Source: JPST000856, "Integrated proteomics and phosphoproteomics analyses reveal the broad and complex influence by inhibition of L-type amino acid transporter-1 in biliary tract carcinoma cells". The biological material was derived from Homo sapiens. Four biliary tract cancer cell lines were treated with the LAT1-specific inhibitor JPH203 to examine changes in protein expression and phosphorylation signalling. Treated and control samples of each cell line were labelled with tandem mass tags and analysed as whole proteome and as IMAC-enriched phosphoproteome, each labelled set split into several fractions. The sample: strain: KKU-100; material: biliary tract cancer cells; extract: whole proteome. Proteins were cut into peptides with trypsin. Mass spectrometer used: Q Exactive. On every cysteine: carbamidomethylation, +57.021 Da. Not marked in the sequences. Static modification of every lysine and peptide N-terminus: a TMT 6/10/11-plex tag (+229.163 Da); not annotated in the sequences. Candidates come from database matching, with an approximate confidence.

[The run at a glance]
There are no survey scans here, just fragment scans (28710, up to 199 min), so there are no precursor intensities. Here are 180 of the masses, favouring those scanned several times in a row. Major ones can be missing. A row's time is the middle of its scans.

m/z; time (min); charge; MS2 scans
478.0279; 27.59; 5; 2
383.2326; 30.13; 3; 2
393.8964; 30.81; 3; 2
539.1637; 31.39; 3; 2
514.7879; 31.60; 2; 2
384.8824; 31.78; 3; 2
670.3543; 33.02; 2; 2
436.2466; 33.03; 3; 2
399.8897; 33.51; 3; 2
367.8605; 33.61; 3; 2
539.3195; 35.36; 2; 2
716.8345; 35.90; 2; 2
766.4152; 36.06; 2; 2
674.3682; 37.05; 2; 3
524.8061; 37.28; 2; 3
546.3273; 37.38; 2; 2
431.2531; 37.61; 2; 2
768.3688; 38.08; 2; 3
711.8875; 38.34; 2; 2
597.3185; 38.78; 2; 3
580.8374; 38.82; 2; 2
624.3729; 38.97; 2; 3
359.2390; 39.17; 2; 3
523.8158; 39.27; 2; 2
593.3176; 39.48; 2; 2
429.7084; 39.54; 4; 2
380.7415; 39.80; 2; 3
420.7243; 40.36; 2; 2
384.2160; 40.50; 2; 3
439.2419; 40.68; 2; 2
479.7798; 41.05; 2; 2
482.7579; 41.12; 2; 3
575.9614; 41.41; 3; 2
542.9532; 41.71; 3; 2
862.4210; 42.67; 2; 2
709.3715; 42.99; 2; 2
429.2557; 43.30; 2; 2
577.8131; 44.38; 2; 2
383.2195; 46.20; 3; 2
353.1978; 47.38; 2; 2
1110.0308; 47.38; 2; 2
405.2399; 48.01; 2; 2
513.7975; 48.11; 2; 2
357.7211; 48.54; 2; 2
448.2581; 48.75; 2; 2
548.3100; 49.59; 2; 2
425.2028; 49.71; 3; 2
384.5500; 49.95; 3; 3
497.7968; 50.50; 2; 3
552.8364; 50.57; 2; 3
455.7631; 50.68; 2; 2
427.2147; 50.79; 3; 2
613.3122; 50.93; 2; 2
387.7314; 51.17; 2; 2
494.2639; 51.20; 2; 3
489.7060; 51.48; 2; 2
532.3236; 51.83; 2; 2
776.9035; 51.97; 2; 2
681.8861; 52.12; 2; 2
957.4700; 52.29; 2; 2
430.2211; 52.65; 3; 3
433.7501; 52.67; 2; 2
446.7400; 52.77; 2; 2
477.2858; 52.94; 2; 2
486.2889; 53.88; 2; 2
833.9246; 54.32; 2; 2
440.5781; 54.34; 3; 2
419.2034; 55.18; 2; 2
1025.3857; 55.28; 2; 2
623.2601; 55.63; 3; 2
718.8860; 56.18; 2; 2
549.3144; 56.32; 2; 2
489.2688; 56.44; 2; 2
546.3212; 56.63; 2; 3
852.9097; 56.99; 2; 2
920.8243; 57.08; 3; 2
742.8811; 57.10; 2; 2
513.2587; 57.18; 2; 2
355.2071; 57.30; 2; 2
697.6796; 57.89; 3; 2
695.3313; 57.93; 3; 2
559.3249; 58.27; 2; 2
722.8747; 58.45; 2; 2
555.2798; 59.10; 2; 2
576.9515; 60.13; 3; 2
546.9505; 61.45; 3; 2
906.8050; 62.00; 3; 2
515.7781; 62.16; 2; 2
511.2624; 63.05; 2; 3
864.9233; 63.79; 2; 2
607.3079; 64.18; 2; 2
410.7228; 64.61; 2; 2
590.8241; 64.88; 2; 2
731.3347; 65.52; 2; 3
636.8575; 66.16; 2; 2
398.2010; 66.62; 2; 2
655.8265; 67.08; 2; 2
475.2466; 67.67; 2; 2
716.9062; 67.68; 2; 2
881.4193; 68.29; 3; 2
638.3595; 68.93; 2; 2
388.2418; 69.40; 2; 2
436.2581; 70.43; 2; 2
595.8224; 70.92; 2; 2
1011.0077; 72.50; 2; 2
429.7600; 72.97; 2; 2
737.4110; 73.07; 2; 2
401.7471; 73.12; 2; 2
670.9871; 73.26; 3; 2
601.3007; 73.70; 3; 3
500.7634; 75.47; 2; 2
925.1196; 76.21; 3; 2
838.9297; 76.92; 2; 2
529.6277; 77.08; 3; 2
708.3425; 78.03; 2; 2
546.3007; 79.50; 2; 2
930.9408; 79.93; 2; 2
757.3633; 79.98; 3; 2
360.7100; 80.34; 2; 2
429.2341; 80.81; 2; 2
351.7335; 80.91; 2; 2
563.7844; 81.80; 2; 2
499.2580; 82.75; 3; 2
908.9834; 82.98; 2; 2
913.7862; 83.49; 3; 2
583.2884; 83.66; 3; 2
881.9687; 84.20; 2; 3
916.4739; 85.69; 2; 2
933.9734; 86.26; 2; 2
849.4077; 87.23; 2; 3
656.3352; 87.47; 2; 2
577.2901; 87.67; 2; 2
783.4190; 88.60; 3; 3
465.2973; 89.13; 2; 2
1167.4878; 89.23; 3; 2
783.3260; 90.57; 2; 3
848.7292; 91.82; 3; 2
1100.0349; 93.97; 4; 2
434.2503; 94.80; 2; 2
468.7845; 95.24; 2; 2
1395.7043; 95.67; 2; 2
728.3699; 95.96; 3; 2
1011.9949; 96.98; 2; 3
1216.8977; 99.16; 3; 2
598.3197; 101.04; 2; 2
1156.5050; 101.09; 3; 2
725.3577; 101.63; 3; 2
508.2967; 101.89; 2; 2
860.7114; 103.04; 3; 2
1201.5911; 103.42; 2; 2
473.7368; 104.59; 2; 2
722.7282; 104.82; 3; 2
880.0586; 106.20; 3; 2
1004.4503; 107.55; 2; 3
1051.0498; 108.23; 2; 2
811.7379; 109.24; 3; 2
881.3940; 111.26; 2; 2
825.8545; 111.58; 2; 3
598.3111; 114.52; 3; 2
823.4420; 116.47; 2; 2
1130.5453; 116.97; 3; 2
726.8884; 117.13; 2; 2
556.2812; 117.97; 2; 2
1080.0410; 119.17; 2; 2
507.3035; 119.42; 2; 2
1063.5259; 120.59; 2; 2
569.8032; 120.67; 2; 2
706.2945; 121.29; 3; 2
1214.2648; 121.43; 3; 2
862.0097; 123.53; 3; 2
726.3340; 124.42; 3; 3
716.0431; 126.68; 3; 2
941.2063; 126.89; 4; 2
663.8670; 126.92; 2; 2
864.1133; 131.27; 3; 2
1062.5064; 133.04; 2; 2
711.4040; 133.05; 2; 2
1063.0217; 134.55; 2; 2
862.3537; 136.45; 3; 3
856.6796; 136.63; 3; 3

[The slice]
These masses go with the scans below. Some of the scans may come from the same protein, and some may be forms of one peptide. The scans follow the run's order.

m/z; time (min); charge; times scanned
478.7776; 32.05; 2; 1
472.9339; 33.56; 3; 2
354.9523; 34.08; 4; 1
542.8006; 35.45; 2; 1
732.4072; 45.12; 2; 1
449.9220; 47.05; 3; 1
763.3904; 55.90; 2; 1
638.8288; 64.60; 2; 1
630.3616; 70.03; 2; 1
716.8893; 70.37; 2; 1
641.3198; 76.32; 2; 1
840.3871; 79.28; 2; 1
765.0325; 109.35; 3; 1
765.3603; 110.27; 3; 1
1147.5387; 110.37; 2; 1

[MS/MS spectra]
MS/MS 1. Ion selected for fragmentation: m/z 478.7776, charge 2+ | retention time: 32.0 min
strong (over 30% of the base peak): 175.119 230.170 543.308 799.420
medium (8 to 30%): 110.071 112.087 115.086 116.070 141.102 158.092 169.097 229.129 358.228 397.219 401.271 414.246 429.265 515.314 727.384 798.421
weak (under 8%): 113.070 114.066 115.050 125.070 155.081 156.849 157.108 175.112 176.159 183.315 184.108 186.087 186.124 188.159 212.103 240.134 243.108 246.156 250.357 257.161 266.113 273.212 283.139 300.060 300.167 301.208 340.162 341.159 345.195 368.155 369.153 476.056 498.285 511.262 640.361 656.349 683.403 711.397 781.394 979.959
Best hit: AGANPAAR [0.99]
From: NF-kappa-B inhibitor beta (NFKBIB, Q15653)
Interpreted peaks:
175.119,y_1+
246.156,y_2+
414.246,y_4+
300.167,y_6++
656.349,y_7+
301.208,b_1+
358.228,b_2+
429.265,b_3+
543.308,b_4+
640.361,b_5+
711.397,b_6+
157.108,y_1-H2O+
158.092,y_1-NH3+
229.129,y_2-NH3+
397.219,y_4-NH3+
511.262,y_5-NH3+
273.212,a_1+
401.271,a_3+
515.314,a_4+
683.403,a_6+
141.102,int. PA-CO
169.097,int. PA
184.108,int. NP-CO
186.087,int. AN
212.103,int. NP
240.134,int. PAA
243.108,int. GAN
283.139,int. ANP
340.162,int. GANP
112.087,immonium R-NH3
230.170,intact tag

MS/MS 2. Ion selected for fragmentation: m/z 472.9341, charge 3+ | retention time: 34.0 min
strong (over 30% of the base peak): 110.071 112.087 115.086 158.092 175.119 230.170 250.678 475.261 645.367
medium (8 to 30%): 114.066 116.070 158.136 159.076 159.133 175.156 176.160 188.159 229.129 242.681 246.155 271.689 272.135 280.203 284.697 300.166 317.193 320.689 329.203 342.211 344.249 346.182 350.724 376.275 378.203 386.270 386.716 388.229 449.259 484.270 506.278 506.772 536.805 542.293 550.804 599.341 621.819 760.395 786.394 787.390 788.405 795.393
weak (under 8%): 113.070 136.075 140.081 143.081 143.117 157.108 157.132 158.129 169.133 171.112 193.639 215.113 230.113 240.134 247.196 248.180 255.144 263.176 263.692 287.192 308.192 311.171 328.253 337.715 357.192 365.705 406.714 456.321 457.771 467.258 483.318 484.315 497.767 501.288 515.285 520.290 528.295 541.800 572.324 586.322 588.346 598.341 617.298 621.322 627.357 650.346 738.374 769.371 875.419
Best hit: RRDDGLSAAAR [0.99]
From: Small EDRK-rich factor 2 (SERF2, P84101)
Interpreted peaks:
175.119,y_1+
246.155,y_2+
317.193,y_3+
388.229,y_4+
475.261,y_5+
588.346,y_6+
645.367,y_7+
760.395,y_8+
875.419,y_9+
386.270,b_1+
193.639,b_1++
271.689,b_2++
329.203,b_3++
386.716,b_4++
515.285,b_7++
550.804,b_8++
586.322,b_9++
157.108,y_1-H2O+
158.092,y_1-NH3+
229.129,y_2-NH3+
300.166,y_3-NH3+
627.357,y_7-H2O+
263.176,b_2-NH3++
320.689,b_3-NH3++
378.203,b_4-NH3++
406.714,b_5-NH3++
506.278,b_7-H2O++
506.772,b_7-NH3++
541.800,b_8-H2O++
542.293,b_8-NH3++
467.258,precursor-NH3+++
115.086,int. AA-CO
143.081,int. AA
143.117,int. GL-CO
159.076,int. SA
171.112,int. GL
230.113,int. SAA
272.135,int. RD
112.087,immonium R-NH3
230.170,intact tag

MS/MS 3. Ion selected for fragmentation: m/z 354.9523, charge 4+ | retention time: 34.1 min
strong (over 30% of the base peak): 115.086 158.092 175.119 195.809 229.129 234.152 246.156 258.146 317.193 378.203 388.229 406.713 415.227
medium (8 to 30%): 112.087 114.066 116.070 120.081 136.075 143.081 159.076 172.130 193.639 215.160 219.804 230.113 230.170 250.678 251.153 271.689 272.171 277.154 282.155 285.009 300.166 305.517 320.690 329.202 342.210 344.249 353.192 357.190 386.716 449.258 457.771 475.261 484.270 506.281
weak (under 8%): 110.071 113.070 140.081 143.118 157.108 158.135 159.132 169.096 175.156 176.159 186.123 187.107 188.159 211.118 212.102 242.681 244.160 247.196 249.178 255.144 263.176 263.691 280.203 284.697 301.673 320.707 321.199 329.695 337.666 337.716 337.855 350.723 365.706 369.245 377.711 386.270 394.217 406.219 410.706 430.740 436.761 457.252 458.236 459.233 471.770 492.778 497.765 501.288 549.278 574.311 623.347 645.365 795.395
The same neutral mass as scan 2, at another charge and at about the same time. Recurring here: that scan's b_3++, b_4++, y_1+, y_2+, y_3+, y_4+, y_5+ and y_7+.
Best hit: RRDDGLSAAAR [0.99]
From: Small EDRK-rich factor 2 (SERF2, P84101)
Interpreted peaks:
175.119,y_1+
246.156,y_2+
317.193,y_3+
388.229,y_4+
475.261,y_5+
645.365,y_7+
386.270,b_1+
193.639,b_1++
271.689,b_2++
329.202,b_3++
219.804,b_3+++
386.716,b_4++
258.146,b_4+++
415.227,b_5++
277.154,b_5+++
471.770,b_6++
157.108,y_1-H2O+
158.092,y_1-NH3+
229.129,y_2-NH3+
300.166,y_3-NH3+
457.252,y_5-H2O+
458.236,y_5-NH3+
263.176,b_2-NH3++
320.690,b_3-NH3++
377.711,b_4-H2O++
378.203,b_4-NH3++
406.219,b_5-H2O++
406.713,b_5-NH3++
506.281,b_7-H2O++
115.086,int. AA-CO
143.081,int. AA
159.076,int. SA
212.102,int. SAA-H2O
230.113,int. SAA
112.087,immonium R-NH3
230.170,intact tag

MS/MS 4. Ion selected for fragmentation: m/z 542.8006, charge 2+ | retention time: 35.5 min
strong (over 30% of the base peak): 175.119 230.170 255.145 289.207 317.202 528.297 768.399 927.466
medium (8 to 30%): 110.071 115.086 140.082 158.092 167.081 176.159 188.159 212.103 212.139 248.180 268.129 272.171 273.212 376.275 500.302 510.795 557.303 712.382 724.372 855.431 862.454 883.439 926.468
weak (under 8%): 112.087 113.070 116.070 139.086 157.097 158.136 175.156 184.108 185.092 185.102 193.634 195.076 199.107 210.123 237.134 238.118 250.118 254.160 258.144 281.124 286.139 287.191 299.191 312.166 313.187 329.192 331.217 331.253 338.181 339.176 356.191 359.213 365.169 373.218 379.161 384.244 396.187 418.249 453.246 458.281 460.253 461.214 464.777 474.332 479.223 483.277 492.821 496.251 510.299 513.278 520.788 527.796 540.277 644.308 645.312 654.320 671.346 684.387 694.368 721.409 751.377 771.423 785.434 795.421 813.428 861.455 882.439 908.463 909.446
Best hit: SPNPSTPR [0.99]
From: Ribosomal L1 domain-containing protein 1 (RSL1D1, O76021)
Interpreted peaks:
175.119,y_1+
272.171,y_2+
373.218,y_3+
460.253,y_4+
557.303,y_5+
671.346,y_6+
768.399,y_7+
317.202,b_1+
528.297,b_3+
712.382,b_5+
813.428,b_6+
158.092,y_1-NH3+
254.160,y_2-H2O+
255.145,y_2-NH3+
356.191,y_3-NH3+
540.277,y_5-NH3+
654.320,y_6-NH3+
751.377,y_7-NH3+
694.368,b_5-H2O+
795.421,b_6-H2O+
289.207,a_1+
500.302,a_3+
684.387,a_5+
785.434,a_6+
268.129,int. PST-H2O
286.139,int. PST
396.187,int. PNPS
112.087,immonium R-NH3
230.170,intact tag

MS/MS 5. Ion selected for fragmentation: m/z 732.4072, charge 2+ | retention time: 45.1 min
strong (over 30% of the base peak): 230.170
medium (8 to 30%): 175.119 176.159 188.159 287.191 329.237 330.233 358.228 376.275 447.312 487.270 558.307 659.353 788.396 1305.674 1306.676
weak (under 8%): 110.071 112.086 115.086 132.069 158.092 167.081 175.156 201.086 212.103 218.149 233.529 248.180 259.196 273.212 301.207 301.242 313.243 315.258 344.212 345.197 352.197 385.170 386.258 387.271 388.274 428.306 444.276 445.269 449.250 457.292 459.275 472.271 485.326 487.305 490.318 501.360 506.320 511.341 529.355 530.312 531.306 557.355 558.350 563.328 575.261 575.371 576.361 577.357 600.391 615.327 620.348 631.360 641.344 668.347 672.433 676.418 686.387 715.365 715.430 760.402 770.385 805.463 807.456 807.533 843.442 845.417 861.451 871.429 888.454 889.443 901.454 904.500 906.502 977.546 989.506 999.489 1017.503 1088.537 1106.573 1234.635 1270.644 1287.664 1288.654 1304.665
Best hit: GAEATETQAK [0.99]
From: Transforming growth factor-beta receptor-associated protein 1 (TGFBRAP1, Q8WUH2)
Interpreted peaks:
376.275,y_1+
447.312,y_2+
575.371,y_3+
676.418,y_4+
805.463,y_5+
906.502,y_6+
977.546,y_7+
287.191,b_1+
358.228,b_2+
487.270,b_3+
558.307,b_4+
659.353,b_5+
788.396,b_6+
889.443,b_7+
1017.503,b_8+
1088.537,b_9+
641.344,b_5-H2O+
770.385,b_6-H2O+
871.429,b_7-H2O+
999.489,b_8-H2O+
259.196,a_1+
330.233,a_2+
459.275,a_3+
530.312,a_4+
631.360,a_5+
760.402,a_6+
861.451,a_7+
989.506,a_8+
230.170,intact tag

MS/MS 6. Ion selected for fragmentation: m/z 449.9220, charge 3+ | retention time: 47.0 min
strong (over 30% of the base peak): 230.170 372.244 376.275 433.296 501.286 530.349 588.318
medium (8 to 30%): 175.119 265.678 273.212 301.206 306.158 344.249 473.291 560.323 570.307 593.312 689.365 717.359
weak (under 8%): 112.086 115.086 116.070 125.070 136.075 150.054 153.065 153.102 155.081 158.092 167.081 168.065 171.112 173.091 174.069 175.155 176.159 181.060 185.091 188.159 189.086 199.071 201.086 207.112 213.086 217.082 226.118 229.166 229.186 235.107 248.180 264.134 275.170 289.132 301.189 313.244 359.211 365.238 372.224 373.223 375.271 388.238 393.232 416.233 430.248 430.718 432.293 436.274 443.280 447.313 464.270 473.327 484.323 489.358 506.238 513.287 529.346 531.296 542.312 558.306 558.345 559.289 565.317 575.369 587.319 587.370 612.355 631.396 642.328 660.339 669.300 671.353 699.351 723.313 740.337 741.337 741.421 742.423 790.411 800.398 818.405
Best hit: AAESETPGK [0.99]
From: Ribosomal L1 domain-containing protein 1 (RSL1D1, O76021)
Interpreted peaks:
376.275,y_1+
433.296,y_2+
530.349,y_3+
265.678,y_3++
631.396,y_4+
301.206,b_1+
372.244,b_2+
501.286,b_3+
588.318,b_4+
717.359,b_5+
818.405,b_6+
742.423,y_5-H2O+
570.307,b_4-H2O+
699.351,b_5-H2O+
800.398,b_6-H2O+
273.212,a_1+
344.249,a_2+
473.291,a_3+
560.323,a_4+
689.365,a_5+
790.411,a_6+
155.081,int. PG
173.091,int. AE-CO
189.086,int. ES-CO
199.071,int. ES-H2O
201.086,int. AE
217.082,int. ES
230.170,intact tag

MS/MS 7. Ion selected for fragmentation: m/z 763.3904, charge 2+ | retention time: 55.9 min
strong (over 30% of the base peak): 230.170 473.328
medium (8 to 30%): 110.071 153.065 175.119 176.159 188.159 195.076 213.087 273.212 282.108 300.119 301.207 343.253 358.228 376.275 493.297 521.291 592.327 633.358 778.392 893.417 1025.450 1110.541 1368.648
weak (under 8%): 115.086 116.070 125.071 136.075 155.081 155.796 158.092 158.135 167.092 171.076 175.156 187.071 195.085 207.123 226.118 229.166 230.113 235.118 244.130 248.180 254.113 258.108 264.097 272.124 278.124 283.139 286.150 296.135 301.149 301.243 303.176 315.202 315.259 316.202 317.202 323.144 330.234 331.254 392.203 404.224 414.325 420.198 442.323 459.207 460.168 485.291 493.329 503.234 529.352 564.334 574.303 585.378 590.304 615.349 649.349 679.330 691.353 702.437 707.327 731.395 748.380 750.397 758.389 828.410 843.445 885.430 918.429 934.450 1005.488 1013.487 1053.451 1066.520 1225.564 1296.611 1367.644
Best hit: AGYAGEDCPK [0.99]
From: Actin-like protein 6A (ACTL6A, O96019) (or a close relative)
Interpreted peaks:
376.275,y_1+
473.328,y_2+
633.358,y_3+
748.380,y_4+
934.450,y_6+
1005.488,y_7+
1225.564,y_9+
301.207,b_1+
358.228,b_2+
521.291,b_3+
592.327,b_4+
649.349,b_5+
778.392,b_6+
893.417,b_7+
1053.451,b_8+
615.349,y_3-H2O+
273.212,a_1+
330.234,a_2+
493.297,a_3+
564.334,a_4+
750.397,a_6+
1025.450,a_8+
258.108,int. AGE
136.075,immonium Y
230.170,intact tag

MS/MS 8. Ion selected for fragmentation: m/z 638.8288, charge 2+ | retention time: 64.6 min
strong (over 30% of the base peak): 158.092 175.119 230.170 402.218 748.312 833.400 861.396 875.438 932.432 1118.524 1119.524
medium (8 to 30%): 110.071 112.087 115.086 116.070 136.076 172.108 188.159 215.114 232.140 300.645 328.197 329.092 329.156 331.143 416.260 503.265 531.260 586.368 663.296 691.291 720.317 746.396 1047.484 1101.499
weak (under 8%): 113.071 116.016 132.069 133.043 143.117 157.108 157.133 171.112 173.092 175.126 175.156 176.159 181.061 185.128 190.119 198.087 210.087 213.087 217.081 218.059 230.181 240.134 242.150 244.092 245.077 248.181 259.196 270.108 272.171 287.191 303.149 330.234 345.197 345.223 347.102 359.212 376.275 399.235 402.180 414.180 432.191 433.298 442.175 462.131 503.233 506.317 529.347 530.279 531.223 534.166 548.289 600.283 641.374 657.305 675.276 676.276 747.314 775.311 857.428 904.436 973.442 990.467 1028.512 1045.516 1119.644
Best hit: GDECGLALGR [0.99]
From: Delta-1-pyrroline-5-carboxylate synthase (ALDH18A1, P54886)
Interpreted peaks:
175.119,y_1+
232.140,y_2+
345.223,y_3+
416.260,y_4+
529.347,y_5+
586.368,y_6+
746.396,y_7+
875.438,y_8+
990.467,y_9+
287.191,b_1+
402.218,b_2+
531.260,b_3+
691.291,b_4+
748.312,b_5+
861.396,b_6+
932.432,b_7+
1045.516,b_8+
157.108,y_1-H2O+
158.092,y_1-NH3+
215.114,y_2-NH3+
328.197,y_3-NH3+
399.235,y_4-NH3+
857.428,y_8-H2O+
973.442,y_9-NH3+
259.196,a_1+
503.265,a_3+
663.296,a_4+
720.317,a_5+
833.400,a_6+
904.436,a_7+
143.117,int. GL-CO
157.133,int. LA-CO
171.112,int. GL
185.128,int. LA
217.081,int. DE-CO
218.059,int. CG
242.150,int. GLA
245.077,int. DE
329.092,int. ECG-H2O
331.143,int. CGL
347.102,int. ECG
402.180,int. CGLA
462.131,int. DECG
112.087,immonium R-NH3
133.043,immonium C(cam)
230.170,intact tag

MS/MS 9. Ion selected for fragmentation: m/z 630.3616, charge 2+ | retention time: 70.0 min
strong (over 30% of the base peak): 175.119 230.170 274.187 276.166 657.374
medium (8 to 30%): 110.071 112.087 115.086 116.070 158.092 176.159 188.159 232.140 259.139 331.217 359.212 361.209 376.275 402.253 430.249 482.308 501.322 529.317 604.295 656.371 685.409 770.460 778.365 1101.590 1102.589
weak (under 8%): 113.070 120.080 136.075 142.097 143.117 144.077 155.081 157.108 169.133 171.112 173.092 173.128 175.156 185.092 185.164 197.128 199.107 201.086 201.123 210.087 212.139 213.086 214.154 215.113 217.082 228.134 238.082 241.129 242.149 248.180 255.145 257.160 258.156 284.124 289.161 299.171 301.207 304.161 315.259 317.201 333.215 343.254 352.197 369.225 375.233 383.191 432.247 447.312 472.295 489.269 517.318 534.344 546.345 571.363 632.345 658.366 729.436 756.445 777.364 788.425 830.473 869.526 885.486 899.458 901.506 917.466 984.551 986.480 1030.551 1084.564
Best hit: LEVNAETVR [0.99]
From: DNA-directed RNA polymerase III subunit RPC1 (POLR3A, O14802)
Interpreted peaks:
175.119,y_1+
274.187,y_2+
375.233,y_3+
788.425,y_7+
917.466,y_8+
343.254,b_1+
472.295,b_2+
571.363,b_3+
685.409,b_4+
756.445,b_5+
885.486,b_6+
157.108,y_1-H2O+
158.092,y_1-NH3+
257.160,y_2-NH3+
899.458,y_8-H2O+
315.259,a_1+
112.087,immonium R-NH3
230.170,intact tag

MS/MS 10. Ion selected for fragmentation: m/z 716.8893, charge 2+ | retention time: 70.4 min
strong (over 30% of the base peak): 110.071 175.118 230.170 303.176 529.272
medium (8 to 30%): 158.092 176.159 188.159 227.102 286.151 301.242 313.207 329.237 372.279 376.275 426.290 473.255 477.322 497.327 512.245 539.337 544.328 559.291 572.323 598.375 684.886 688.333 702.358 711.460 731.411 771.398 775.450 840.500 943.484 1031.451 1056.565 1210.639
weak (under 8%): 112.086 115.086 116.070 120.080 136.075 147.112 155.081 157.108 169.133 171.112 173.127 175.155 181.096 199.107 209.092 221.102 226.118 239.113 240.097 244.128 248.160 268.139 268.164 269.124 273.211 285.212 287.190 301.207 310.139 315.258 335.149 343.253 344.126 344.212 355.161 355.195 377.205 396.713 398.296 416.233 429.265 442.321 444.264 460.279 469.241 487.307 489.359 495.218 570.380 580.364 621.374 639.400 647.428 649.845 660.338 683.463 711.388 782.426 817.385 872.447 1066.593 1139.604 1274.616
Best hit: M[Oxidation]LATLEPEQR [0.95]
From: Delta-1-pyrroline-5-carboxylate synthase (ALDH18A1, P54886)
Interpreted peaks:
175.118,y_1+
303.176,y_2+
529.272,y_4+
771.398,y_6+
872.447,y_7+
943.484,y_8+
1056.565,y_9+
377.205,b_1+
775.450,b_5+
157.108,y_1-H2O+
158.092,y_1-NH3+
286.151,y_2-NH3+
512.245,y_4-NH3+
426.290,b_2-CH4SO+
497.327,b_3-CH4SO+
598.375,b_4-CH4SO+
711.460,b_5-CH4SO+
840.500,b_6-CH4SO+
1066.593,b_8-CH4SO+
684.886,precursor-CH4SO++
112.086,immonium R-NH3
230.170,intact tag

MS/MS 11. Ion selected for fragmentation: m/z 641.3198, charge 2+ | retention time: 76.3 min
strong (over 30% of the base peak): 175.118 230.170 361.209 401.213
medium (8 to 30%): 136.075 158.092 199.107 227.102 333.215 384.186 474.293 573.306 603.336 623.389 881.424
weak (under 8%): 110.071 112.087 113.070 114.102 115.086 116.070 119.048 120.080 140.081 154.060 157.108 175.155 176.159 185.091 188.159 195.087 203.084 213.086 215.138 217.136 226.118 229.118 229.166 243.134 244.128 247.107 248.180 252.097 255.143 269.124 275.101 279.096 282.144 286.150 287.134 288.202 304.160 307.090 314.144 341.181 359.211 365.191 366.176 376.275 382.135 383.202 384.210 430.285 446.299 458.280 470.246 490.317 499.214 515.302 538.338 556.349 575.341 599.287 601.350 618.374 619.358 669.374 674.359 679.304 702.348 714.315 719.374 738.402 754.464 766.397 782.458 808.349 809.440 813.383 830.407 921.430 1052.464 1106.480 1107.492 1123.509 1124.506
Best hit: MIEYDPER [0.99]
From: H/ACA ribonucleoprotein complex subunit DKC1 (DKC1, O60832)
Interpreted peaks:
175.118,y_1+
304.160,y_2+
401.213,y_3+
679.304,y_5+
808.349,y_6+
921.430,y_7+
361.209,b_1+
474.293,b_2+
603.336,b_3+
766.397,b_4+
881.424,b_5+
157.108,y_1-H2O+
158.092,y_1-NH3+
286.150,y_2-H2O+
287.134,y_2-NH3+
383.202,y_3-H2O+
384.186,y_3-NH3+
499.214,y_4-NH3+
333.215,a_1+
446.299,a_2+
575.341,a_3+
738.402,a_4+
185.091,int. DP-CO
199.107,int. PE-CO
213.086,int. DP
215.138,int. IE-CO
227.102,int. PE
243.134,int. IE
279.096,int. YD
112.087,immonium R-NH3
136.075,immonium Y
230.170,intact tag

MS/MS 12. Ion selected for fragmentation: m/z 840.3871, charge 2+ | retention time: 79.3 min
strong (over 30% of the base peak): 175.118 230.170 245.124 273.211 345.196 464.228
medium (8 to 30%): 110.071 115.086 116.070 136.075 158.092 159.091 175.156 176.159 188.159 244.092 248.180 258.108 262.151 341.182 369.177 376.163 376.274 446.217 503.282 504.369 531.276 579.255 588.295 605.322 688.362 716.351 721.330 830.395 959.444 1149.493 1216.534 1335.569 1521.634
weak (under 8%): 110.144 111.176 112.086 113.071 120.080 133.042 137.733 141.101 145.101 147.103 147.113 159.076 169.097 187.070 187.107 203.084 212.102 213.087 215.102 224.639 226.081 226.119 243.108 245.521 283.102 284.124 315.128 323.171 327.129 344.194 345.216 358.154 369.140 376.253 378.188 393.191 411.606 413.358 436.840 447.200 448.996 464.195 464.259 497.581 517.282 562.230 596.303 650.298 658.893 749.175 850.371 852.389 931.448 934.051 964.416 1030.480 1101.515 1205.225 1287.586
Best hit: DWGQNEAADAMSR [0.99]
From: DNA-directed RNA polymerase III subunit RPC1 (POLR3A, O14802)
Interpreted peaks:
175.118,y_1+
262.151,y_2+
393.191,y_3+
464.228,y_4+
579.255,y_5+
650.298,y_6+
721.330,y_7+
850.371,y_8+
964.416,y_9+
1149.493,y_11+
1335.569,y_12+
345.196,b_1+
531.276,b_2+
588.295,b_3+
716.351,b_4+
830.395,b_5+
959.444,b_6+
1030.480,b_7+
1101.515,b_8+
1216.534,b_9+
1287.586,b_10+
158.092,y_1-NH3+
245.124,y_2-NH3+
376.163,y_3-NH3+
446.217,y_4-H2O+
447.200,y_4-NH3+
562.230,y_5-NH3+
503.282,a_2+
688.362,a_4+
931.448,a_6+
159.076,int. AD-CO
187.070,int. AD
203.084,int. AM
226.081,int. NE-H2O
243.108,int. QN
244.092,int. NE
258.108,int. AAD
315.128,int. NEA
112.086,immonium R-NH3
159.091,immonium W
230.170,intact tag

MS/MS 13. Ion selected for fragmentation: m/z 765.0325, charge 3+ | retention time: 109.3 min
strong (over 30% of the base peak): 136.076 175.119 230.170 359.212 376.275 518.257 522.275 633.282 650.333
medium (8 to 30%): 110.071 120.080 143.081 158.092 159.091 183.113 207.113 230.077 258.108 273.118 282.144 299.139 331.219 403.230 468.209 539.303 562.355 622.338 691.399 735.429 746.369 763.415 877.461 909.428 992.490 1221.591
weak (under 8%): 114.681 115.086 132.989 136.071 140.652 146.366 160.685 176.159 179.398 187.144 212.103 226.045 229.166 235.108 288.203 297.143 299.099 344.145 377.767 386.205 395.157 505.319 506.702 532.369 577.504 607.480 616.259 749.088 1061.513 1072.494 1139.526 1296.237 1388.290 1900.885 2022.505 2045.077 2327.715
Best hit: EYQLNDSAAYYLN[Deamidated]DLDR [0.99]
From: Guanine nucleotide-binding protein G(i) subunit alpha-1 (GNAI1, P63096) (or a close relative)
Interpreted peaks:
175.119,y_1+
403.230,y_3+
518.257,y_4+
633.282,y_5+
746.369,y_6+
909.428,y_7+
1072.494,y_8+
359.212,b_1+
522.275,b_2+
650.333,b_3+
763.415,b_4+
877.461,b_5+
992.490,b_6+
1221.591,b_9+
158.092,y_1-NH3+
273.118,y_2-NH3+
386.205,y_3-NH3+
616.259,y_5-NH3+
1061.513,b_7-H2O+
331.219,a_1+
622.338,a_3+
115.086,int. AA-CO
143.081,int. AA
207.113,int. AY-CO
230.077,int. ND
235.108,int. AY
344.145,int. LN[Deamidated]D
136.076,immonium Y
230.170,intact tag

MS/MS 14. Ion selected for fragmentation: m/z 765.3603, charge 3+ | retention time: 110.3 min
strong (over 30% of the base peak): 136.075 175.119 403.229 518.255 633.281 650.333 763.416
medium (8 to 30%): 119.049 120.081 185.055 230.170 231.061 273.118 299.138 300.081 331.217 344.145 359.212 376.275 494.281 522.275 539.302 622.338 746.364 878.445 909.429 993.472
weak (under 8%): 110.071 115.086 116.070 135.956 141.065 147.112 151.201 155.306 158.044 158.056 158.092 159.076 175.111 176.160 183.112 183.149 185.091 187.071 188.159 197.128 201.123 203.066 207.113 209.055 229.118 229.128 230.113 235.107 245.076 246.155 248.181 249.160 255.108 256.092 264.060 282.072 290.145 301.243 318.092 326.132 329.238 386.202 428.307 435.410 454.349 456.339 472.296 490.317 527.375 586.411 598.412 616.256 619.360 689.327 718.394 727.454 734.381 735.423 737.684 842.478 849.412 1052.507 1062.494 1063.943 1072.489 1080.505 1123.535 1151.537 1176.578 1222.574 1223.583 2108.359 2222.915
Against scan 13, this peptide measures about 0.98 Da heavier. Recurring here: scan 13's b_4+, y_1+, y_3+, y_4+, y_5+, y_6+, y_7+ and y_8+. Moved by the same mass: scan 13's b_5+ to 878.445, b_6+ to 993.472, b_9+ to 1222.574.
Best hit: EYQLN[Deamidated]DSAAYYLN[Deamidated]DLDR [0.99]
From: Guanine nucleotide-binding protein G(i) subunit alpha-1 (GNAI1, P63096) (or a close relative)
Interpreted peaks:
175.119,y_1+
290.145,y_2+
403.229,y_3+
518.255,y_4+
633.281,y_5+
746.364,y_6+
909.429,y_7+
1072.489,y_8+
359.212,b_1+
522.275,b_2+
650.333,b_3+
763.416,b_4+
878.445,b_5+
993.472,b_6+
1080.505,b_7+
1151.537,b_8+
1222.574,b_9+
158.092,y_1-NH3+
273.118,y_2-NH3+
386.202,y_3-NH3+
616.256,y_5-NH3+
1062.494,b_7-H2O+
331.217,a_1+
494.281,a_2+
622.338,a_3+
735.423,a_4+
1052.507,a_7+
141.065,int. SA-H2O
159.076,int. SA
185.055,int. DS-H2O
201.123,int. LN[Deamidated]-CO
203.066,int. DS
207.113,int. AY-CO
229.118,int. LN[Deamidated]
230.113,int. SAA
231.061,int. N[Deamidated]D
235.107,int. AY
300.081,int. N[Deamidated]DS-H2O
318.092,int. N[Deamidated]DS
344.145,int. LN[Deamidated]D
136.075,immonium Y
230.170,intact tag
1223.583,b_9+ 13C

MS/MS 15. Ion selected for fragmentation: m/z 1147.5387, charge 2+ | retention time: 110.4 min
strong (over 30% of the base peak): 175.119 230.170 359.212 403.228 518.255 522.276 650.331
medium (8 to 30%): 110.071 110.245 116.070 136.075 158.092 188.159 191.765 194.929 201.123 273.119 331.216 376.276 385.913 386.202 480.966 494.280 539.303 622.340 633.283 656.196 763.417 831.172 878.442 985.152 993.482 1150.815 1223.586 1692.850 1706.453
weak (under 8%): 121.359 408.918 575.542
The same neutral mass as scan 14, at another charge and at about the same time. Shared peaks include that scan's b_2+, b_3+, b_4+, b_5+, y_1+, y_3+, y_4+ and y_5+.
Best hit: EYQLN[Deamidated]DSAAYYLN[Deamidated]DLDR [0.99]
From: Guanine nucleotide-binding protein G(i) subunit alpha-1 (GNAI1, P63096) (or a close relative)
Interpreted peaks:
175.119,y_1+
403.228,y_3+
518.255,y_4+
633.283,y_5+
359.212,b_1+
522.276,b_2+
650.331,b_3+
763.417,b_4+
878.442,b_5+
158.092,y_1-NH3+
273.119,y_2-NH3+
386.202,y_3-NH3+
331.216,a_1+
494.280,a_2+
622.340,a_3+
136.075,immonium Y
230.170,intact tag

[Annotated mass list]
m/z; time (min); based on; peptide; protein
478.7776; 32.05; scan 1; AGANPAAR; NFKBIB
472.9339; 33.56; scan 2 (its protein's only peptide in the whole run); RRDDGLSAAAR; SERF2 (rests on one peptide)
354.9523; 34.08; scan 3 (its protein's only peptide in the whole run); RRDDGLSAAAR; SERF2 (rests on one peptide)
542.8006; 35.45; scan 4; SPNPSTPR; RSL1D1
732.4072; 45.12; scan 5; GAEATETQAK; TGFBRAP1
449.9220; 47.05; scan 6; AAESETPGK; RSL1D1
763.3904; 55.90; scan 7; AGYAGEDCPK; ACTL6A (or a close relative)
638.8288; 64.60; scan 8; GDECGLALGR; ALDH18A1
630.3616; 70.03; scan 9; LEVNAETVR; POLR3A
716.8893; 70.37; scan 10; M[Oxidation]LATLEPEQR; ALDH18A1
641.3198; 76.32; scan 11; MIEYDPER; DKC1
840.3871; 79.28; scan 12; DWGQNEAADAMSR; POLR3A
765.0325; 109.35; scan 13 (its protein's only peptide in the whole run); EYQLNDSAAYYLN[Deamidated]DLDR; GNAI1 (or a close relative) (rests on one peptide)
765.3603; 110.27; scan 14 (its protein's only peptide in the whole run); EYQLN[Deamidated]DSAAYYLN[Deamidated]DLDR; GNAI1 (or a close relative) (rests on one peptide)
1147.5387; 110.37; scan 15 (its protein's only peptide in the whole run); EYQLN[Deamidated]DSAAYYLN[Deamidated]DLDR; GNAI1 (or a close relative) (rests on one peptide)

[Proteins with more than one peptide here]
- Scans 4 and 6: 2 peptides of Ribosomal L1 domain-containing protein 1 (RSL1D1, O76021). These scans cover residues 396-403 and 418-426 of its 490 residues.
- Scans 8 and 10: 2 peptides of Delta-1-pyrroline-5-carboxylate synthase (ALDH18A1, P54886). These scans cover residues 85-94 and 376-385 of its 795 residues.
- Scans 9 and 12: 2 peptides of DNA-directed RNA polymerase III subunit RPC1 (POLR3A, O14802). These scans cover residues 670-682 and 1142-1150 of its 1390 residues.